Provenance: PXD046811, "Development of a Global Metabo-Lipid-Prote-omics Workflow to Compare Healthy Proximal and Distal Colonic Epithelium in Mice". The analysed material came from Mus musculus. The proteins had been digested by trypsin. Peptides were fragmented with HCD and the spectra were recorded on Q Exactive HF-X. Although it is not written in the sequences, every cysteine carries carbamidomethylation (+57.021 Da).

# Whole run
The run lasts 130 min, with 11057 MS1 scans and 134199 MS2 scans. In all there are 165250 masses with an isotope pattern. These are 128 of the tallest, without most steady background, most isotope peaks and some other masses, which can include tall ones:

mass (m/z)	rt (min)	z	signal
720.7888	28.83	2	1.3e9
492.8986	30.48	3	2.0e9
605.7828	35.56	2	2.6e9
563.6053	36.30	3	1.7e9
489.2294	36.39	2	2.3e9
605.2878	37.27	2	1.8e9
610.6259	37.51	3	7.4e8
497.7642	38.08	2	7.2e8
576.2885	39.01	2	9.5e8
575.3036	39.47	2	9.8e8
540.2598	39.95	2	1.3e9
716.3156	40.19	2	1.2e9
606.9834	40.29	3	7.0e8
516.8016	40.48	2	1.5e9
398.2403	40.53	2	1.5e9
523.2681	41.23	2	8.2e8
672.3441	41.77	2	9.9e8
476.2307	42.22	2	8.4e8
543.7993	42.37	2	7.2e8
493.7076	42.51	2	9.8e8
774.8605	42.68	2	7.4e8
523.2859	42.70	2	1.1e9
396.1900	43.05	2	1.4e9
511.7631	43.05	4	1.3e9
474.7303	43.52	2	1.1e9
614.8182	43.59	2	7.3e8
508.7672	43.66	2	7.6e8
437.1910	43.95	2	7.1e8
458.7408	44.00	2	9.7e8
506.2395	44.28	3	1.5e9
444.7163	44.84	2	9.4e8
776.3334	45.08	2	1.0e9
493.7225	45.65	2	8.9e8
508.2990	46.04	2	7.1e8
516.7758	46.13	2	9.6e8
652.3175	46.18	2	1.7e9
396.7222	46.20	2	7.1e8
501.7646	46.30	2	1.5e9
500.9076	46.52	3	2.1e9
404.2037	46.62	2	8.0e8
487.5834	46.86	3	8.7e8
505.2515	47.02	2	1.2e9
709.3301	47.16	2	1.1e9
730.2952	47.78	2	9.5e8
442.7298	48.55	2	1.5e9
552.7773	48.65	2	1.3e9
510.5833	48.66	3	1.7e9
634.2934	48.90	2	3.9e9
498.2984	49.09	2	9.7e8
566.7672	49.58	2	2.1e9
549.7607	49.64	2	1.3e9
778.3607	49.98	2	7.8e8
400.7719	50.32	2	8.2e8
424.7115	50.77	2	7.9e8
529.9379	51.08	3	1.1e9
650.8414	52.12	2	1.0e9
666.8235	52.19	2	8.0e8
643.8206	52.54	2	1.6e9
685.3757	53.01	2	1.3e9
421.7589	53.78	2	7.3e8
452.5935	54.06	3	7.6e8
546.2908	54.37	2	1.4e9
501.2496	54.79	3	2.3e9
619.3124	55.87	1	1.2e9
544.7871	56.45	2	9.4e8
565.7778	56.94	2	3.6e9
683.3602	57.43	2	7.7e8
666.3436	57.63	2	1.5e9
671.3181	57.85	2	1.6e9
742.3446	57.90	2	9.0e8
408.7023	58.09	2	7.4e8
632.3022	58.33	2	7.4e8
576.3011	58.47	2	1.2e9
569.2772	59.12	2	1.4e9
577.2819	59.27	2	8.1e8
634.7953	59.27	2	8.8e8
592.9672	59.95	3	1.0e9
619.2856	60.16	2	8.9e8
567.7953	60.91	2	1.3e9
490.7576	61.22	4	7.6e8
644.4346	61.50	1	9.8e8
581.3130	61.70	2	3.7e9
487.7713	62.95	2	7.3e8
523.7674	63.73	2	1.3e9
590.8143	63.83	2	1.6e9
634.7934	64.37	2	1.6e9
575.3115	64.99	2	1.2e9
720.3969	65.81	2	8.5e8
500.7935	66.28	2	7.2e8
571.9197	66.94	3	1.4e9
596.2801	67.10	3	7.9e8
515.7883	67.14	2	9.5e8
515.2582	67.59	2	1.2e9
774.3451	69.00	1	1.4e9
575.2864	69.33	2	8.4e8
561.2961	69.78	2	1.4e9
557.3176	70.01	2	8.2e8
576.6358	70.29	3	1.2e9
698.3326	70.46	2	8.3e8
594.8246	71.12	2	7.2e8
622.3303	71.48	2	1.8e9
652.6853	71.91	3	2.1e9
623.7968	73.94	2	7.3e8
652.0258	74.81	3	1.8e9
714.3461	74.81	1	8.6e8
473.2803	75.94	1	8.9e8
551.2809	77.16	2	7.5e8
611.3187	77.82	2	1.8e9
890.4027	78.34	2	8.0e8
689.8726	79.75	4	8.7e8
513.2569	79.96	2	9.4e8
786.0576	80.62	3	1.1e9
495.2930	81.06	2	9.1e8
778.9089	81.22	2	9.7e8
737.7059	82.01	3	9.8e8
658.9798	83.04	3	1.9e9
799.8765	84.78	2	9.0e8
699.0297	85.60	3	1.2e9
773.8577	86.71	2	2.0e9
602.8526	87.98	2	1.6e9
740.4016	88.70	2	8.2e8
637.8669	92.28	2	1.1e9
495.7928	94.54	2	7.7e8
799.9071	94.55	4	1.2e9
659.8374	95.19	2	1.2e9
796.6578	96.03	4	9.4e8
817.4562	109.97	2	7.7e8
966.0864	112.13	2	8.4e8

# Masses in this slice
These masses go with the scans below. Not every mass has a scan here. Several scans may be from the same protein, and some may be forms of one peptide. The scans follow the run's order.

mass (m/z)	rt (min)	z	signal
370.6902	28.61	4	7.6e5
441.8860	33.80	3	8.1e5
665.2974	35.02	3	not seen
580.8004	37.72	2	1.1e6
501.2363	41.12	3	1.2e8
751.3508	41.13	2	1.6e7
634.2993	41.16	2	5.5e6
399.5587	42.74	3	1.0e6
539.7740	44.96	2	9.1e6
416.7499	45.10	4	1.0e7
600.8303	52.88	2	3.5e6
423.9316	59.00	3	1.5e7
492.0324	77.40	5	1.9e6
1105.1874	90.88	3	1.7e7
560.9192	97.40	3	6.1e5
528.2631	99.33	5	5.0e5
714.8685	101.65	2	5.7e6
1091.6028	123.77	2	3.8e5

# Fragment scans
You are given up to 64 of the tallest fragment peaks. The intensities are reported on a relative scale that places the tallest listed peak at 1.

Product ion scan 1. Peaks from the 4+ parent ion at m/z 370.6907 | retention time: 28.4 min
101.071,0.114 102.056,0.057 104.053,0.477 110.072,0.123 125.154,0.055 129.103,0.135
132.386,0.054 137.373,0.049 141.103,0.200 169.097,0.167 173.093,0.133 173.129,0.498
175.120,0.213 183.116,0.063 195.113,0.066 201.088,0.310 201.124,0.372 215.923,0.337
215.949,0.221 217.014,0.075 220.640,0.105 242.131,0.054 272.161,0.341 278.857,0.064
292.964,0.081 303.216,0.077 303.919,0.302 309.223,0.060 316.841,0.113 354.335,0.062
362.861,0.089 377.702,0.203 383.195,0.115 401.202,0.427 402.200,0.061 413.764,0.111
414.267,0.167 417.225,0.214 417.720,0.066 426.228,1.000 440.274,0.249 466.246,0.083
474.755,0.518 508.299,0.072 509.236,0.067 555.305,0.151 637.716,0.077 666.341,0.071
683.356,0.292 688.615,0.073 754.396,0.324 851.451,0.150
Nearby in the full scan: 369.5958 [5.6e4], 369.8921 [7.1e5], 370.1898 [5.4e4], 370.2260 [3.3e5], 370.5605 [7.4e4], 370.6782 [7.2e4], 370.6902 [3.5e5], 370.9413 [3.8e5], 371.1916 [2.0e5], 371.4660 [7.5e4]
Leading candidate: TVAEMPPAQDHKR
Confidence in the match: 99%
Protein: Trifunctional purine biosynthetic protein adenosine-3 (Gart, Q64737)
Peak assignments: 175.120 [y_1+ +R] | 303.216 [y_2+ +K] | 440.274 [y_3+ +H] | 220.640 [y_3++] | 555.305 [y_4+ +D] | 683.356 [y_5+ +Q] | 754.396 [y_6+ +A] | 377.702 [y_6++] | 851.451 [y_7+ +P] | 426.228 [y_7++] | 474.755 [y_8++ +P] | 316.841 [y_8+++] | 201.124 [b_2+ +TV] | 272.161 [b_3+ +A] | 401.202 [b_4+ +E] | 666.341 [y_5-NH3+] | 417.225 [y_7-H2O++] | 417.720 [y_7-NH3++] | 466.246 [y_8-NH3++] | 183.116 [b_2-H2O+] | 383.195 [b_4-H2O+] | 173.129 [a_2+] | 141.103 [int. PA-CO] | 169.097 [int. PA] | 173.093 [int. AE-CO] | 195.113 [int. PP] | 201.088 [int. AE] | 509.236 [int. PPAQD] | 101.071 [Imm-Q] | 102.056 [Imm-E] | 104.053 [Imm-M] | 110.072 [Imm-H]

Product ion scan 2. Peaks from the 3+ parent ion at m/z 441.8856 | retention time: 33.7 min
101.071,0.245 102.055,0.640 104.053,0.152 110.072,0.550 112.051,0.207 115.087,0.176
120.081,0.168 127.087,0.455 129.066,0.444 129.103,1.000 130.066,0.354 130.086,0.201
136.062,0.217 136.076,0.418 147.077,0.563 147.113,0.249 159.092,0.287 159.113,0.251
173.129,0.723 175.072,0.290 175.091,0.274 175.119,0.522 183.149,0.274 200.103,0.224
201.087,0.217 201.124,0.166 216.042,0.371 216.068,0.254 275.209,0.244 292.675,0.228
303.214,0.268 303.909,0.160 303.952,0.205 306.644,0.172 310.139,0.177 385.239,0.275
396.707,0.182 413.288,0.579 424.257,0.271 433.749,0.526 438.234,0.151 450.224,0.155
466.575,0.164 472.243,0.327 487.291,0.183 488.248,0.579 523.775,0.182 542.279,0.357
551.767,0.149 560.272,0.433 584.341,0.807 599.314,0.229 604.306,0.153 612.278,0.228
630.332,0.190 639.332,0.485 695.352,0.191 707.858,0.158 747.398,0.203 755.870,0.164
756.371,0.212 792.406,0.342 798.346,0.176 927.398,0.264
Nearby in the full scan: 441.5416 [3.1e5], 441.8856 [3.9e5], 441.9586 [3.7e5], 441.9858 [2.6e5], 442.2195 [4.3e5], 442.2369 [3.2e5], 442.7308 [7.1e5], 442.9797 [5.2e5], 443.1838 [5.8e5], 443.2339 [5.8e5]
Against scan 1, the neutral mass is about 156.10 Da lighter. Recurring here: that scan's b_2+. Shifted by that mass, divided by the ion's charge: scan 1's y_2+ to 147.113 (y_1+ here), y_7+ to 695.352 (y_6+ here), y_8++ to 396.707 (y_7++ here).
Leading candidate: TVAEMPPAQDHK
Confidence in the match: 90%
Protein: Trifunctional purine biosynthetic protein adenosine-3 (Gart, Q64737)
Peak assignments: 147.113 [y_1+ +K] | 200.103 [y_3++ +DH] | 695.352 [y_6+ +PAQ] | 792.406 [y_7+ +P] | 396.707 [y_7++] | 201.124 [b_2+ +TV] | 129.103 [y_1-H2O+] | 130.086 [y_1-NH3+] | 173.129 [a_2+] | 101.071 [Imm-Q] | 102.055 [Imm-E] | 104.053 [Imm-M] | 110.072 [Imm-H]

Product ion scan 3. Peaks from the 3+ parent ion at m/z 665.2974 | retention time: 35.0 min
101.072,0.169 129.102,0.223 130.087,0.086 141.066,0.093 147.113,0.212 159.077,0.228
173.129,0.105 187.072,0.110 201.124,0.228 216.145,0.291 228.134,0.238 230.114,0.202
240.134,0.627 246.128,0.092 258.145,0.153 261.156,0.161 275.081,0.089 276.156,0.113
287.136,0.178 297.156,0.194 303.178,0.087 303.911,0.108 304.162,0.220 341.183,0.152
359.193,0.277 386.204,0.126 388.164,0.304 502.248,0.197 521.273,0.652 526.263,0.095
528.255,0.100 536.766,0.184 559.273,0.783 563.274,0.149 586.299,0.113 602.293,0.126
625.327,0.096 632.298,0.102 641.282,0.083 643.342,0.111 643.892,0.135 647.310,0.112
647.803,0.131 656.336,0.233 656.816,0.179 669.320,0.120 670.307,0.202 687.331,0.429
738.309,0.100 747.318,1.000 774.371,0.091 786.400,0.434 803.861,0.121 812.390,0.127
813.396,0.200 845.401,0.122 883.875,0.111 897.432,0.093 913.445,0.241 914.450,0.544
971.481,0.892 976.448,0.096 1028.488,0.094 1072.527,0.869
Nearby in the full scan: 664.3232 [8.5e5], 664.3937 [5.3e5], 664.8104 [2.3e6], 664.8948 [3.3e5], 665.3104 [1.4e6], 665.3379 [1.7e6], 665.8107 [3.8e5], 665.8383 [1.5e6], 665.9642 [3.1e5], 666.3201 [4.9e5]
Leading candidate: INCIPDQSSNKGTCDER
Confidence in the match: 90%
Protein: Sucrase-isomaltase, intestinal (Mgam, A0A571BF69)
Peak assignments: 304.162 [y_2+ +ER] | 641.282 [y_11++] | 747.318 [y_13++ +PD] | 803.861 [y_14++ +I] | 883.875 [y_15++ +C] | 228.134 [b_2+ +IN] | 388.164 [b_3+ +C] | 287.136 [y_2-NH3+] | 738.309 [y_13-H2O++] | 101.072 [Imm-Q]
Probably co-isolated: GTVTGQVQGPEEK (2+, m/z 665.34): 147.113 [y_1+] | 159.077 [b_2+] | 258.145 [b_3+] | 276.156 [y_2+] | 359.193 [b_4+] | 502.248 [y_4+] | 559.273 [y_5+] | 643.342 [b_7+] | 687.331 [y_6+] | 786.400 [y_7+] | 971.481 [y_9+] | 1072.527 [y_10+]

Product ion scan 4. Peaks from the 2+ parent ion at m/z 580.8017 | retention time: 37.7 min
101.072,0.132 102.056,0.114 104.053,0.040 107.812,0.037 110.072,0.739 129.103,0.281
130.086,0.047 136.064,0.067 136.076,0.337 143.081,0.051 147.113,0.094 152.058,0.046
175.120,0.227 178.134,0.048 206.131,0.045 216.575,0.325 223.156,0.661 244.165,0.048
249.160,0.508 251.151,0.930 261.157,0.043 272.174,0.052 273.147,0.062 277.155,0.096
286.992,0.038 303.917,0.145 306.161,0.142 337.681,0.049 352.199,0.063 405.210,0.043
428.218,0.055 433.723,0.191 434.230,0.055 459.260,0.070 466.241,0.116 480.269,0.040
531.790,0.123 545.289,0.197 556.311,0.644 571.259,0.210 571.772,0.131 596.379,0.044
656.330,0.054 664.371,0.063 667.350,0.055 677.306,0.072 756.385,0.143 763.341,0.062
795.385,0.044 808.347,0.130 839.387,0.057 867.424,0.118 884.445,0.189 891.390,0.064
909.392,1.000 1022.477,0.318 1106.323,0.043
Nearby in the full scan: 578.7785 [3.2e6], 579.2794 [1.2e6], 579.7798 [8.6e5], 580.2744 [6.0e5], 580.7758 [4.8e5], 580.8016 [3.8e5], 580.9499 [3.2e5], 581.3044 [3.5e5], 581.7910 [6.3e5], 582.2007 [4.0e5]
Leading candidate: YIQAEPPTNK
Confidence in the match: 99%
Protein: SWI/SNF complex subunit SMARCC2 (Smarcc2, Q6PDG5)
Peak assignments: 147.113 [y_1+ +K] | 261.157 [y_2+ +N] | 459.260 [y_4+ +PT] | 556.311 [y_5+ +P] | 756.385 [y_7+ +AE] | 884.445 [y_8+ +Q] | 277.155 [b_2+ +YI] | 405.210 [b_3+ +Q] | 129.103 [y_1-H2O+] | 130.086 [y_1-NH3+] | 667.350 [y_6-H2O+] | 867.424 [y_8-NH3+] | 433.723 [y_8-H2O++] | 249.160 [a_2+] | 101.072 [Imm-Q] | 102.056 [Imm-E] | 136.076 [Imm-Y]

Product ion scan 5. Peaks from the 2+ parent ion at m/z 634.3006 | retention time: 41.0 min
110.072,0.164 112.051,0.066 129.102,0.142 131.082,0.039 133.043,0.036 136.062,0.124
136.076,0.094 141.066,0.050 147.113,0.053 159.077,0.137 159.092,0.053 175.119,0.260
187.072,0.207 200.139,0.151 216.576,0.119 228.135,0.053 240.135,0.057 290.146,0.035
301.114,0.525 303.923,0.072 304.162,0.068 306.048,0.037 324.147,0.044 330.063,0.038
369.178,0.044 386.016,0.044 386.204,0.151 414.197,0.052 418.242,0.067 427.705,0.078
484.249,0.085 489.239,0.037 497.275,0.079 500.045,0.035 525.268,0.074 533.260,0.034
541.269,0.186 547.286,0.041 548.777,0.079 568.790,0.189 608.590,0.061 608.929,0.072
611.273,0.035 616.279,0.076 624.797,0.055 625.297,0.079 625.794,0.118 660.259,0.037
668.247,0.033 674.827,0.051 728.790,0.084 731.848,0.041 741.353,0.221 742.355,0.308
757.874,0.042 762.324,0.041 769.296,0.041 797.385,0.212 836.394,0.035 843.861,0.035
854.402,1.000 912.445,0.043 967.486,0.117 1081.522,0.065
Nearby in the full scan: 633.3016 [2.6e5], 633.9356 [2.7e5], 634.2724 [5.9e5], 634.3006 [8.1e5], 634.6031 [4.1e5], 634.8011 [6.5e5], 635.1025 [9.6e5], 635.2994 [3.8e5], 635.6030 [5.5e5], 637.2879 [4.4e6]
Leading candidate: GENIGYSEKDR
Confidence in the match: 99%
Protein: Sodium/potassium-transporting ATPase subunit beta-1 (Atp1b1, P14094)
Peak assignments: 175.119 [y_1+ +R] | 290.146 [y_2+ +D] | 418.242 [y_3+ +K] | 547.286 [y_4+ +E] | 797.385 [y_6+ +YS] | 854.402 [y_7+ +G] | 427.705 [y_7++] | 967.486 [y_8+ +I] | 484.249 [y_8++] | 1081.522 [y_9+ +N] | 541.269 [y_9++] | 187.072 [b_2+ +GE] | 301.114 [b_3+ +N] | 414.197 [b_4+ +I] | 836.394 [y_7-H2O+] | 616.279 [b_6-H2O+] | 159.077 [a_2+] | 386.204 [a_4+] | 625.297 [prec-H2O++] | 200.139 [int. NI-CO] | 228.135 [int. NI] | 136.076 [Imm-Y] | 625.794 [prec-H2O++ isotope]

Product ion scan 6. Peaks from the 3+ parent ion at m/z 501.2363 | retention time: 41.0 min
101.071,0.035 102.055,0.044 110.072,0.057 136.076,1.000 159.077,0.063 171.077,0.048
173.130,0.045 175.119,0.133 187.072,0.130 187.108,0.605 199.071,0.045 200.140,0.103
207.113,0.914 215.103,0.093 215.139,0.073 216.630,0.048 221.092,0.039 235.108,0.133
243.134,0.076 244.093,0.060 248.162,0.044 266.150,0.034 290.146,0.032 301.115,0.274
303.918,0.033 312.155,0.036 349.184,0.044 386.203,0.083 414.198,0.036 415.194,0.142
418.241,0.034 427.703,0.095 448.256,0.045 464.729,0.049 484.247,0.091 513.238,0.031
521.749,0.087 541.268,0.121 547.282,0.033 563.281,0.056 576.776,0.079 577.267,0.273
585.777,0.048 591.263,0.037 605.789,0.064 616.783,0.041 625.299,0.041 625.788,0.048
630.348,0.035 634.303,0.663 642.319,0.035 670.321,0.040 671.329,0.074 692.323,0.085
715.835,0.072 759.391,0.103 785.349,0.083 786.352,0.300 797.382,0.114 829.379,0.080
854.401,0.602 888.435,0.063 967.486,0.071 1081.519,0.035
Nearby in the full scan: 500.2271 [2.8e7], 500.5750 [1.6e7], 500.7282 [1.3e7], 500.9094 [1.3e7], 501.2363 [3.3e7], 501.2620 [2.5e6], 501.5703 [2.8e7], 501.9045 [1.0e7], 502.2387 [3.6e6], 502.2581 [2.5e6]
Compared with scan 5, this peptide measures about 234.10 Da heavier. Shared peaks include scan 5's y_4+, y_6+, y_7+, y_7++, y_8+, y_8++, y_9+ and y_9++.
Leading candidate: AYGENIGYSEKDR
Confidence in the match: 99%
Protein: Sodium/potassium-transporting ATPase subunit beta-1 (Atp1b1, P14094)
Peak assignments: 175.119 [y_1+ +R] | 290.146 [y_2+ +D] | 418.241 [y_3+ +K] | 547.282 [y_4+ +E] | 797.382 [y_6+ +YS] | 854.401 [y_7+ +G] | 427.703 [y_7++] | 967.486 [y_8+ +I] | 484.247 [y_8++] | 1081.519 [y_9+ +N] | 541.268 [y_9++] | 605.789 [y_10++ +E] | 715.835 [y_12++ +YG] | 235.108 [b_2+ +AY] | 625.299 [y_11-H2O++] | 625.788 [y_11-NH3++] | 207.113 [a_2+] | 159.077 [int. GE-CO] | 187.072 [int. GE] | 221.092 [int. YG] | 244.093 [int. EN] | 301.115 [int. GEN] | 414.198 [int. GENI] | 102.055 [Imm-E] | 136.076 [Imm-Y]

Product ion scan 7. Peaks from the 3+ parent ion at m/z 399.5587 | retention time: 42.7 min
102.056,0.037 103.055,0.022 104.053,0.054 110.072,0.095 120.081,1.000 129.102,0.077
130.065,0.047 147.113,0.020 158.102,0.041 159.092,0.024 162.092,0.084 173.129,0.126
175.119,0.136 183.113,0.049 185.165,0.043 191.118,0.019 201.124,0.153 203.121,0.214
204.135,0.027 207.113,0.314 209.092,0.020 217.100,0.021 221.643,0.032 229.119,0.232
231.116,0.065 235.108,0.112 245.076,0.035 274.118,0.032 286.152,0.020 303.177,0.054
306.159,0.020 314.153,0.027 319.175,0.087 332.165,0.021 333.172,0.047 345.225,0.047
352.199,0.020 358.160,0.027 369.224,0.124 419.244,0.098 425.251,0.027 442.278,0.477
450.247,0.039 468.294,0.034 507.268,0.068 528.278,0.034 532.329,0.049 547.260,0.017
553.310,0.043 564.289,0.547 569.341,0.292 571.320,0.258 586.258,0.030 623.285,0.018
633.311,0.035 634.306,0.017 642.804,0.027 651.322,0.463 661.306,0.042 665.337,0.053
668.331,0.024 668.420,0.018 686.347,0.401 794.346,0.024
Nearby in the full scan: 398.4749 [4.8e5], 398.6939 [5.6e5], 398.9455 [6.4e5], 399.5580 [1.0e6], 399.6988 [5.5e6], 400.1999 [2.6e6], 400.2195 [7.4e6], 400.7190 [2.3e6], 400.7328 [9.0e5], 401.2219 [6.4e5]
Leading candidate: LREEHILMR
Confidence in the match: 90%
Protein: Inositol 1,4,5-triphosphate receptor associated 1 (Irag1, Q9WUX5)
Peak assignments: 175.119 [y_1+ +R] | 306.159 [y_2+ +M] | 419.244 [y_3+ +L] | 532.329 [y_4+ +I] | 528.278 [b_4+] | 665.337 [b_5+ +H] | 333.172 [b_5++] | 191.118 [b_3-H2O++] | 102.056 [Imm-E] | 104.053 [Imm-M] | 110.072 [Imm-H]
Probably co-isolated: FSGGFGAR (2+, m/z 399.70): 235.108 [b_2+] | 303.177 [y_3+] | 450.247 [y_4+] | 507.268 [y_5+] | 564.289 [y_6+] | 651.322 [y_7+]

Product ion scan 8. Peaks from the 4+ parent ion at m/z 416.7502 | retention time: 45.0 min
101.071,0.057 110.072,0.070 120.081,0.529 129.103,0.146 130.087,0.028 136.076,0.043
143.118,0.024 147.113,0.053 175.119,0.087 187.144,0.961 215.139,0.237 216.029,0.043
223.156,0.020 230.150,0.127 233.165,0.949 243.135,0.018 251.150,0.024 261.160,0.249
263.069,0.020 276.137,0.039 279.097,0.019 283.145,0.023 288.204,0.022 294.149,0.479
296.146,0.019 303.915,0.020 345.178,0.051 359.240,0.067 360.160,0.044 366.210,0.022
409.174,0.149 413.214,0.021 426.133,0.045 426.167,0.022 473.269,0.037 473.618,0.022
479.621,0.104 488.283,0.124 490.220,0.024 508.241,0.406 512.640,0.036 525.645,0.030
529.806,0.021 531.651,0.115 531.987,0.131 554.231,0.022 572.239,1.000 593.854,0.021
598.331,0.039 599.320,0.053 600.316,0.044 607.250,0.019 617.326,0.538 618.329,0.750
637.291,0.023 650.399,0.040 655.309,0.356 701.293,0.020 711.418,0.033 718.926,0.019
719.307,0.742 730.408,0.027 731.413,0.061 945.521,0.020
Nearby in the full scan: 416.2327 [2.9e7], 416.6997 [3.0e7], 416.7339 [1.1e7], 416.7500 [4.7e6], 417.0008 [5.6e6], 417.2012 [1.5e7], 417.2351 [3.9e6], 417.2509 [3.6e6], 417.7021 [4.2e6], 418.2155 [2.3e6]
Leading candidate: AGVHIKLPHLGKHEK
Confidence in the match: 90%
Protein: Creatine kinase B-type (Ckb, Q04447)
Peak assignments: 147.113 [y_1+ +K] | 413.214 [y_3+ +HE] | 598.331 [y_5+ +GK] | 711.418 [y_6+ +L] | 945.521 [y_8+ +PH] | 473.269 [y_8++] | 529.806 [y_9++ +L] | 593.854 [y_10++ +K] | 650.399 [y_11++ +I] | 718.926 [y_12++ +H] | 479.621 [y_12+++] | 512.640 [y_13+++ +V] | 531.651 [y_14+++ +G] | 129.103 [y_1-H2O+] | 130.087 [y_1-NH3+] | 101.071 [a_2+] | 110.072 [Imm-H] | 531.987 [y_14+++ isotope]

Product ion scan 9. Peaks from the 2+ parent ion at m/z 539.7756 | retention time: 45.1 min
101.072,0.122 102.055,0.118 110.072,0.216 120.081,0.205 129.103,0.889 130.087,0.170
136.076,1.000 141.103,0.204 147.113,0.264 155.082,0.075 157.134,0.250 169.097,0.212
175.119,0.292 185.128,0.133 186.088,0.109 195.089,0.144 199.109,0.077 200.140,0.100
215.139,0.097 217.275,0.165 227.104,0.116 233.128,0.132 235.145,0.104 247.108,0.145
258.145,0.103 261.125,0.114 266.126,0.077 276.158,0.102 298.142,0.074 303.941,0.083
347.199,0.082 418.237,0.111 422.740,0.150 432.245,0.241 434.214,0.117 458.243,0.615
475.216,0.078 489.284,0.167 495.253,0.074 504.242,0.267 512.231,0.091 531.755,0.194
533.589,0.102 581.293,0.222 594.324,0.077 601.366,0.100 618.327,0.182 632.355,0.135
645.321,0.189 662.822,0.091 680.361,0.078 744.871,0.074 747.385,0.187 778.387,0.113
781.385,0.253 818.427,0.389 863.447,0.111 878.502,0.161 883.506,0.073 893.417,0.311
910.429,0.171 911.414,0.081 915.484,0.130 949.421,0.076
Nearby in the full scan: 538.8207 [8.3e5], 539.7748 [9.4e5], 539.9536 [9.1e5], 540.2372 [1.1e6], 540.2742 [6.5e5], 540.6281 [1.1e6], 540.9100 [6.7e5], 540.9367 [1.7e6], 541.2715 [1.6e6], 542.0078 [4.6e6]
Leading candidate: YPADSLPTSK
Confidence in the match: 99%
Protein: Lysocardiolipin acyltransferase 1 (Lclat1, Q3UN02)
Peak assignments: 147.113 [y_1+ +K] | 432.245 [y_4+ +PTS] | 632.355 [y_6+ +SL] | 747.385 [y_7+ +D] | 818.427 [y_8+ +A] | 915.484 [y_9+ +P] | 458.243 [y_9++] | 261.125 [b_2+ +YP] | 129.103 [y_1-H2O+] | 130.087 [y_1-NH3+] | 233.128 [a_2+] | 581.293 [int. PADSLP] | 136.076 [Imm-Y]

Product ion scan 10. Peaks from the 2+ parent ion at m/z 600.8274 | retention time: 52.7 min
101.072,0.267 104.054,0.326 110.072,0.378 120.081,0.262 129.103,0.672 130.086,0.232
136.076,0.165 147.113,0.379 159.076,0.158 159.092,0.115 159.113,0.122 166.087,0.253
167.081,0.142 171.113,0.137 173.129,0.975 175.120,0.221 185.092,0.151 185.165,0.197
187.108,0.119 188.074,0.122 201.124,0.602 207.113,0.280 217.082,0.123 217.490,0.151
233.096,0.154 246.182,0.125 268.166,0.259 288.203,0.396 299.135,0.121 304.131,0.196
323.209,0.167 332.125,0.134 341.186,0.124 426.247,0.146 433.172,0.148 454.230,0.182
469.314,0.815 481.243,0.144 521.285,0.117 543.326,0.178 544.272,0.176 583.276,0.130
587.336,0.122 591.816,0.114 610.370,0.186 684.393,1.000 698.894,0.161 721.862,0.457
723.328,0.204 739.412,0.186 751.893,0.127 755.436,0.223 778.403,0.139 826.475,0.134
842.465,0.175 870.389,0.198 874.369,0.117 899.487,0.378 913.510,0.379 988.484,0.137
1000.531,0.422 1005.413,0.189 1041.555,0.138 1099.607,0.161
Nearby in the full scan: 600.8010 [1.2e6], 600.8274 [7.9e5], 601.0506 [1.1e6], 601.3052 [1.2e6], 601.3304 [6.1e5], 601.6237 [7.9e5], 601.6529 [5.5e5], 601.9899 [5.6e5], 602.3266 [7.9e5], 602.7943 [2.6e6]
Leading candidate: SLTGSAPPLTEK
Confidence in the match: 99%
Protein: Inositol 1,4,5-triphosphate receptor associated 1 (Irag1, Q9WUX5)
Peak assignments: 147.113 [y_1+ +K] | 587.336 [y_5+] | 684.393 [y_6+ +P] | 755.436 [y_7+ +A] | 842.465 [y_8+ +S] | 899.487 [y_9+ +G] | 1000.531 [y_10+ +T] | 201.124 [b_2+ +SL] | 129.103 [y_1-H2O+] | 130.086 [y_1-NH3+] | 341.186 [b_4-H2O+] | 173.129 [a_2+] | 591.816 [prec-H2O++]
Probably co-isolated: METTHSFGNPSISVSTQQPPKK (4+, m/z 601.05): 469.314 [y_4+] | 826.475 [y_7+] | 913.510 [y_8+] | 1005.413 [b_9+] | 1099.607 [y_10+]

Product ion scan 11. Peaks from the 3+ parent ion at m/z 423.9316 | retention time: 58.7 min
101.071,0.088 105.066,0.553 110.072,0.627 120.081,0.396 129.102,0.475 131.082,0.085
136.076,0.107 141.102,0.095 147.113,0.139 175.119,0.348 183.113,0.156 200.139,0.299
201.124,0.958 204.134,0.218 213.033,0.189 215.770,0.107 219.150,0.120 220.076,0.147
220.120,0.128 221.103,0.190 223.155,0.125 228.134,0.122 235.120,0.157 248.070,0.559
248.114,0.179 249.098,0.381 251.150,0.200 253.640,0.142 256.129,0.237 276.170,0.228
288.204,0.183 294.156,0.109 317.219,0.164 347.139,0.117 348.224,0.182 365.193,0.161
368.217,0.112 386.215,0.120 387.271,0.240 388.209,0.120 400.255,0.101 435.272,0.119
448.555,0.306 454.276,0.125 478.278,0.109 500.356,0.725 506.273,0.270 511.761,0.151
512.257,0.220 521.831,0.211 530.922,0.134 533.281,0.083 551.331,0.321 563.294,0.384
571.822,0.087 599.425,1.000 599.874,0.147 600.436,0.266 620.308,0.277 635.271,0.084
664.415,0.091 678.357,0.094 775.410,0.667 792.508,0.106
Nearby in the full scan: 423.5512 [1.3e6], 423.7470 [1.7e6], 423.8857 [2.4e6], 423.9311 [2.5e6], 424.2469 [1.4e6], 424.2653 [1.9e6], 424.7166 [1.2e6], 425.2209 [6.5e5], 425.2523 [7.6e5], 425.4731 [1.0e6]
Compared with scan 8, the neutral mass is about 394.20 Da lighter. The peaks in common include that scan's y_1+. Shifted by that mass, divided by the ion's charge: that scan's y_5+ to 204.134 (y_2+ here), y_6+ to 317.219 (y_3+ here), y_8+ to 551.331 (y_5+ here), y_8++ to 276.170 (y_5++ here), y_12++ to 521.831 (y_9++ here).
Leading candidate: AGVHIKLPHLGK
Confidence in the match: 99%
Protein: Creatine kinase B-type (Ckb, Q04447)
Peak assignments: 147.113 [y_1+ +K] | 204.134 [y_2+ +G] | 317.219 [y_3+ +L] | 454.276 [y_4+ +H] | 551.331 [y_5+ +P] | 276.170 [y_5++] | 664.415 [y_6+ +L] | 792.508 [y_7+ +K] | 521.831 [y_9++ +HI] | 348.224 [y_9+++] | 599.874 [y_11++ +GV] | 400.255 [y_11+++] | 228.134 [b_3+ +AGV] | 365.193 [b_4+ +H] | 478.278 [b_5+ +I] | 129.102 [y_1-H2O+] | 101.071 [a_2+] | 200.139 [a_3+] | 294.156 [int. GVH] | 110.072 [Imm-H]
Probably co-isolated: SCVIVLR (2+, m/z 423.75): 175.119 [y_1+] | 248.070 [b_2+] | 288.204 [y_2+] | 347.139 [b_3+] | 387.271 [y_3+] | 500.356 [y_4+] | 599.425 [y_5+]

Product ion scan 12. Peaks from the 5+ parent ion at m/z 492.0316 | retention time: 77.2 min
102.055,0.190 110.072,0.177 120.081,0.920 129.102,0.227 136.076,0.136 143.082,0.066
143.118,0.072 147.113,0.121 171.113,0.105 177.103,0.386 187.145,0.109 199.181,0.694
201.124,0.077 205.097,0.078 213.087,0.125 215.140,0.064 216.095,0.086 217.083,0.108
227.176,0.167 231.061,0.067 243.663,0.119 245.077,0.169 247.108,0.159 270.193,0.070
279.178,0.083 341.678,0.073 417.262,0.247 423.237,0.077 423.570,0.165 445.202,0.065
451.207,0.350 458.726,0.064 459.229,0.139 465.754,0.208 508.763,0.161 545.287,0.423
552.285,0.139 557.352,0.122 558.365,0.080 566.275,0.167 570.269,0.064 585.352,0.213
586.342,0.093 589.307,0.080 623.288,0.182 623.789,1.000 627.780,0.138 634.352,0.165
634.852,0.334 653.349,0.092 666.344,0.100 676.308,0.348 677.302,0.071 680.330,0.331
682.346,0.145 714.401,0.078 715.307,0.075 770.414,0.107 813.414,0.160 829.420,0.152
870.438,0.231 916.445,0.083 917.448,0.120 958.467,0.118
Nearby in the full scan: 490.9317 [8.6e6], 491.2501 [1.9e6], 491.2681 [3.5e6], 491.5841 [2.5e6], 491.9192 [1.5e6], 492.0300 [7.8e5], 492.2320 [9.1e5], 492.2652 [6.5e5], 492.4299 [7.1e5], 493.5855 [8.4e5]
Leading candidate: LRFPAEDEFPDLSSHNN[Deamidated]HMAK
Confidence in the match: 50%
Could also be: LRFPAEDEFPDLSSHN[Deamidated]NHMAK (40%)
Protein: Creatine kinase B-type (Ckb, Q04447)
Peak assignments for the first candidate: 147.113 [y_1+ +K] | 570.269 [y_10++] | 627.780 [y_11++ +D] | 676.308 [y_12++ +P] | 451.207 [y_12+++] | 270.193 [b_2+ +LR] | 417.262 [b_3+ +F] | 585.352 [b_5+ +PA] | 714.401 [b_6+ +E] | 829.420 [b_7+ +D] | 958.467 [b_8+ +E] | 129.102 [y_1-H2O+] | 201.124 [y_2-NH3+] | 102.055 [Imm-E] | 110.072 [Imm-H] | 120.081 [Imm-F]

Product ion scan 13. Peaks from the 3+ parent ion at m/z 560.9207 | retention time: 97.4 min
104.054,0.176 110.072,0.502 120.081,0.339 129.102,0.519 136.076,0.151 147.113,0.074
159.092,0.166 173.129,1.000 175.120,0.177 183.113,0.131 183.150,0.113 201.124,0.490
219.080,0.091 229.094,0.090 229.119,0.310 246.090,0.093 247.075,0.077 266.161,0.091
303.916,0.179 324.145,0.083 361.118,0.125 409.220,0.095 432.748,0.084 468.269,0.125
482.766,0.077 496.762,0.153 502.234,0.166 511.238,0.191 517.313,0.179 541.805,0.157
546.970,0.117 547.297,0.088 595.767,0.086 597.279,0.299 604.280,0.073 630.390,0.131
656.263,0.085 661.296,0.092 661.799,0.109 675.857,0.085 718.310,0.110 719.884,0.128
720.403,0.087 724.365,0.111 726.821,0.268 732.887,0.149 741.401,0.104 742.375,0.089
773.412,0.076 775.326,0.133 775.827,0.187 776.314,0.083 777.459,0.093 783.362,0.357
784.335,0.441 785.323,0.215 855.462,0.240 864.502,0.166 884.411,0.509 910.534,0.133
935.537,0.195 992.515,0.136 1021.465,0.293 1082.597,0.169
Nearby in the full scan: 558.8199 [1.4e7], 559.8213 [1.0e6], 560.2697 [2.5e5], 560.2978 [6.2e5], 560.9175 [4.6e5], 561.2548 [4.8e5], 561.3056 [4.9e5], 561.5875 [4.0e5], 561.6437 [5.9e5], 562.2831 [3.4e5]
Leading candidate: IDMNWHTWGMFSR
Confidence in the match: 99%
Protein: Sucrase-isomaltase, intestinal (Mgam, A0A571BF69)
Peak assignments: 175.120 [y_1+ +R] | 409.220 [y_3+ +FS] | 597.279 [y_5+ +GM] | 783.362 [y_6+ +W] | 884.411 [y_7+ +T] | 1021.465 [y_8+ +H] | 511.238 [y_8++] | 604.280 [y_9++ +W] | 661.296 [y_10++ +N] | 726.821 [y_11++ +M] | 784.335 [y_12++ +D] | 229.119 [b_2+ +ID] | 502.234 [y_8-H2O++] | 595.767 [y_9-NH3++] | 718.310 [y_11-NH3++] | 775.326 [y_12-H2O++] | 775.827 [y_12-NH3++] | 201.124 [a_2+] | 219.080 [int. DM-CO] | 246.090 [int. MN] | 247.075 [int. DM] | 324.145 [int. WH] | 361.118 [int. DMN] | 104.054 [Imm-M] | 110.072 [Imm-H] | 120.081 [Imm-F] | 159.092 [Imm-W] | 661.799 [y_10++ isotope]

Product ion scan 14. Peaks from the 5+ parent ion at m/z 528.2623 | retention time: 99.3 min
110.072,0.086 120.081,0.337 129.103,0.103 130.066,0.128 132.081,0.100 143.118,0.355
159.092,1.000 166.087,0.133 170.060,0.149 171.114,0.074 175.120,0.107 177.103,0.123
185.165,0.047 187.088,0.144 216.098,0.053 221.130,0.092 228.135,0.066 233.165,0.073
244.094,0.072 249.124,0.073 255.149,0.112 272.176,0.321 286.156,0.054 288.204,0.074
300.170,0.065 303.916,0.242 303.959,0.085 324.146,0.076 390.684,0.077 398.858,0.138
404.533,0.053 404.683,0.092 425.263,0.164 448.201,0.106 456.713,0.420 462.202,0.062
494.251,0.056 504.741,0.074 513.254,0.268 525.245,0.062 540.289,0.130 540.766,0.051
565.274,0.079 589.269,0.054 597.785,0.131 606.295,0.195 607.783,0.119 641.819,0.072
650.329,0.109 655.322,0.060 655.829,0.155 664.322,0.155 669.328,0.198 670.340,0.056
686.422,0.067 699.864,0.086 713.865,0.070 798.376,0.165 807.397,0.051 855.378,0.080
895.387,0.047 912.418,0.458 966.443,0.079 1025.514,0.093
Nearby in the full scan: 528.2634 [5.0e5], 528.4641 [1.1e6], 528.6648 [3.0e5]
Leading candidate: GIWHNDN[Deamidated]KTFLVWINEEDHLR
Confidence in the match: 55%
Could also be: GIWHN[Deamidated]DNKTFLVWINEEDHLR (40%)
Protein: Creatine kinase B-type (Ckb, Q04447)
Peak assignments for the first candidate: 175.120 [y_1+ +R] | 288.204 [y_2+ +L] | 425.263 [y_3+ +H] | 540.289 [y_4+ +D] | 669.328 [y_5+ +E] | 798.376 [y_6+ +E] | 912.418 [y_7+ +N] | 456.713 [y_7++] | 513.254 [y_8++ +I] | 606.295 [y_9++ +W] | 404.533 [y_9+++] | 655.829 [y_10++ +V] | 171.114 [b_2+ +GI] | 494.251 [b_4+ +WH] | 966.443 [b_8+] | 607.783 [b_10++ +TF] | 664.322 [b_11++ +L] | 713.865 [b_12++ +V] | 390.684 [y_6-H2O++] | 895.387 [y_7-NH3+] | 448.201 [y_7-NH3++] | 504.741 [y_8-NH3++] | 597.785 [y_9-NH3++] | 525.245 [b_9-H2O++] | 655.322 [b_11-H2O++] | 143.118 [a_2+] | 216.098 [int. NE-CO] | 221.130 [int. TF-CO] | 228.135 [int. IN] | 244.094 [int. NE] | 249.124 [int. TF] | 272.176 [int. IW-CO] | 286.156 [int. VW] | 300.170 [int. IW] | 324.146 [int. WH] | 110.072 [Imm-H] | 120.081 [Imm-F] | 159.092 [Imm-W]

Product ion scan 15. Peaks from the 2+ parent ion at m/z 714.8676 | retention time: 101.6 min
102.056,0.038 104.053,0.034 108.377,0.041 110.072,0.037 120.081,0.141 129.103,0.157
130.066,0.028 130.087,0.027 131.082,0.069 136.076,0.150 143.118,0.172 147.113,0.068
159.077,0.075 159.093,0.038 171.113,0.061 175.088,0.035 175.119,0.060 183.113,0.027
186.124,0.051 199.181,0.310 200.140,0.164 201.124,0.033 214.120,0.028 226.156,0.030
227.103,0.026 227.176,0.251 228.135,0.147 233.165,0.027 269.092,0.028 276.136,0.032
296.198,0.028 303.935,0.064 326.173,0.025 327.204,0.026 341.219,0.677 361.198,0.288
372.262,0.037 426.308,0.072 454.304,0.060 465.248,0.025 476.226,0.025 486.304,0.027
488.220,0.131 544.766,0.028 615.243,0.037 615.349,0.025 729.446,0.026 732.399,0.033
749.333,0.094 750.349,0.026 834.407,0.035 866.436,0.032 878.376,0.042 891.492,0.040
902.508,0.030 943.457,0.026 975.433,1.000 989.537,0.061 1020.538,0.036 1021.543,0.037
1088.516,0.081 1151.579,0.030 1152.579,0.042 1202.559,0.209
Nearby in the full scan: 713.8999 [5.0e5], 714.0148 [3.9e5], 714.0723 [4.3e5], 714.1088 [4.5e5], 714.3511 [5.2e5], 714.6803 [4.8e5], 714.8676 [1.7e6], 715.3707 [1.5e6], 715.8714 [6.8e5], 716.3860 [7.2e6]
Leading candidate: ILNLPESWDWR
Confidence in the match: 99%
Protein: Dipeptidyl peptidase 1 (Ctsc, P97821)
Peak assignments: 175.119 [y_1+ +R] | 361.198 [y_2+ +W] | 476.226 [y_3+ +D] | 749.333 [y_5+ +SW] | 878.376 [y_6+ +E] | 975.433 [y_7+ +P] | 488.220 [y_7++] | 1088.516 [y_8+ +L] | 544.766 [y_8++] | 1202.559 [y_9+ +N] | 227.176 [b_2+ +IL] | 341.219 [b_3+ +N] | 454.304 [b_4+ +L] | 199.181 [a_2+] | 426.308 [a_4+] | 200.140 [int. LN-CO] | 227.103 [int. PE] | 228.135 [int. LN] | 615.243 [int. PESWD] | 102.056 [Imm-E] | 159.093 [Imm-W]

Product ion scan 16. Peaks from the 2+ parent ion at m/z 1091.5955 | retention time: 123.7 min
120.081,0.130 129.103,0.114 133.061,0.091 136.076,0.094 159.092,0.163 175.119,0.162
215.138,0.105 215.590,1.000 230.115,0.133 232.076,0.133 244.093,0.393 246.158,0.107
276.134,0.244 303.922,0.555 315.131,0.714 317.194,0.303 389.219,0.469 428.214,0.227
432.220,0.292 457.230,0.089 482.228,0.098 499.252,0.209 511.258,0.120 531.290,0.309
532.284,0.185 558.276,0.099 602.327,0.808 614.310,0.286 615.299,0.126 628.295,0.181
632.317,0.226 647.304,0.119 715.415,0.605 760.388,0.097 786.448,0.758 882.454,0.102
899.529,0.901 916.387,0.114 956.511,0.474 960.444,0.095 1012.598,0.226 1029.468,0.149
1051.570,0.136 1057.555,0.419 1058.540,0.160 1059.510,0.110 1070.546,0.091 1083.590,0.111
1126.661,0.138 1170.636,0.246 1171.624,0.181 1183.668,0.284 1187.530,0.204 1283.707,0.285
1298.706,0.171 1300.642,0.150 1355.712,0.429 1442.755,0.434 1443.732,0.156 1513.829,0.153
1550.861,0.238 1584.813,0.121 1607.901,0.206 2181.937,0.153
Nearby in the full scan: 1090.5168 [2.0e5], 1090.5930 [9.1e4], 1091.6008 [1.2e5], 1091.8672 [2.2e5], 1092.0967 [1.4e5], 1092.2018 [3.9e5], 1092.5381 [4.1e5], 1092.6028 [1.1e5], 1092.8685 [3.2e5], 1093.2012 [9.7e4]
Leading candidate: QFLWGPGLLITPVLDQGAEK
Confidence in the match: 99%
Protein: Sucrase-isomaltase, intestinal (Mgam, A0A571BF69)
Peak assignments: 647.304 [y_6+] | 760.388 [y_7+ +L] | 956.511 [y_9+ +PV] | 1057.555 [y_10+ +T] | 1170.636 [y_11+ +I] | 1283.707 [y_12+ +L] | 1550.861 [y_15+ +PGL] | 1607.901 [y_16+ +G] | 276.134 [b_2+ +QF] | 389.219 [b_3+ +L] | 632.317 [b_5+ +WG] | 129.103 [y_1-H2O+] | 558.276 [b_4-NH3+] | 614.310 [b_5-H2O+] | 615.299 [b_5-NH3+] | 882.454 [b_8-NH3+] | 120.081 [Imm-F] | 159.092 [Imm-W]
Probably co-isolated: DQALAEQCLSALTQCAASGDGNILALAVDAAR (3+, m/z 1091.87): 175.119 [y_1+] | 244.093 [b_2+] | 246.158 [y_2+] | 315.131 [b_3+] | 317.194 [y_3+] | 428.214 [b_4+] | 432.220 [y_4+] | 499.252 [b_5+] | 531.290 [y_5+] | 602.327 [y_6+] | 628.295 [b_6+] | 715.415 [y_7+] | 786.448 [y_8+] | 899.529 [y_9+] | 916.387 [b_8+] | 1029.468 [b_9+] | 1126.661 [y_11+] | 1187.530 [b_11+] | 1298.706 [y_13+] | 1442.755 [y_15+]

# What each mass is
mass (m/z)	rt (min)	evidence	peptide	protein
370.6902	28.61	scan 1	TVAEMPPAQDHKR	Gart
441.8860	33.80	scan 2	TVAEMPPAQDHK	Gart
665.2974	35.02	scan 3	INCIPDQSSNKGTCDER	Mgam
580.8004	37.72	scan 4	YIQAEPPTNK	Smarcc2
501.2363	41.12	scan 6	AYGENIGYSEKDR	Atp1b1
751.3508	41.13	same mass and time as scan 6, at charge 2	AYGENIGYSEKDR	Atp1b1
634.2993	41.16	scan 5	GENIGYSEKDR	Atp1b1
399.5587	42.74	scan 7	LREEHILMR	Irag1
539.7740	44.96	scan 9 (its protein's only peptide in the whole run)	YPADSLPTSK	Lclat1 (rests on one peptide)
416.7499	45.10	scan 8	AGVHIKLPHLGKHEK	Ckb
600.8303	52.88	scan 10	SLTGSAPPLTEK	Irag1
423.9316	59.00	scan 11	AGVHIKLPHLGK	Ckb
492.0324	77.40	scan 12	LRFPAEDEFPDLSSHNN[Deamidated]HMAK (site uncertain)	Ckb
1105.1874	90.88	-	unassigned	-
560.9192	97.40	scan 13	IDMNWHTWGMFSR	Mgam
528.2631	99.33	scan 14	GIWHNDN[Deamidated]KTFLVWINEEDHLR (site uncertain)	Ckb
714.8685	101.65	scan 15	ILNLPESWDWR	Ctsc
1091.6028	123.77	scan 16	QFLWGPGLLITPVLDQGAEK	Mgam

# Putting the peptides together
- Scans 1 and 2: 2 peptides of Trifunctional purine biosynthetic protein adenosine-3 (Gart, Q64737). These scans cover residues 208-220 of its 1010 residues.
- Scans 3, 13 and 16: 3 peptides of Sucrase-isomaltase, intestinal (Mgam, A0A571BF69). These scans cover residues 74-90, 731-750 and 1118-1130 of its 3616 residues.
- Scans 5 and 6: 2 peptides of Sodium/potassium-transporting ATPase subunit beta-1 (Atp1b1, P14094). These scans cover residues 279-291 of its 304 residues.
- Scans 7 and 10: 2 peptides of Inositol 1,4,5-triphosphate receptor associated 1 (Irag1, Q9WUX5). These scans cover residues 440-448 and 506-517 of its 899 residues.
- Scans 8, 11, 12 and 14: 4 peptides of Creatine kinase B-type (Ckb, Q04447). These scans cover residues 12-32, 216-236 and 293-307 of its 381 residues.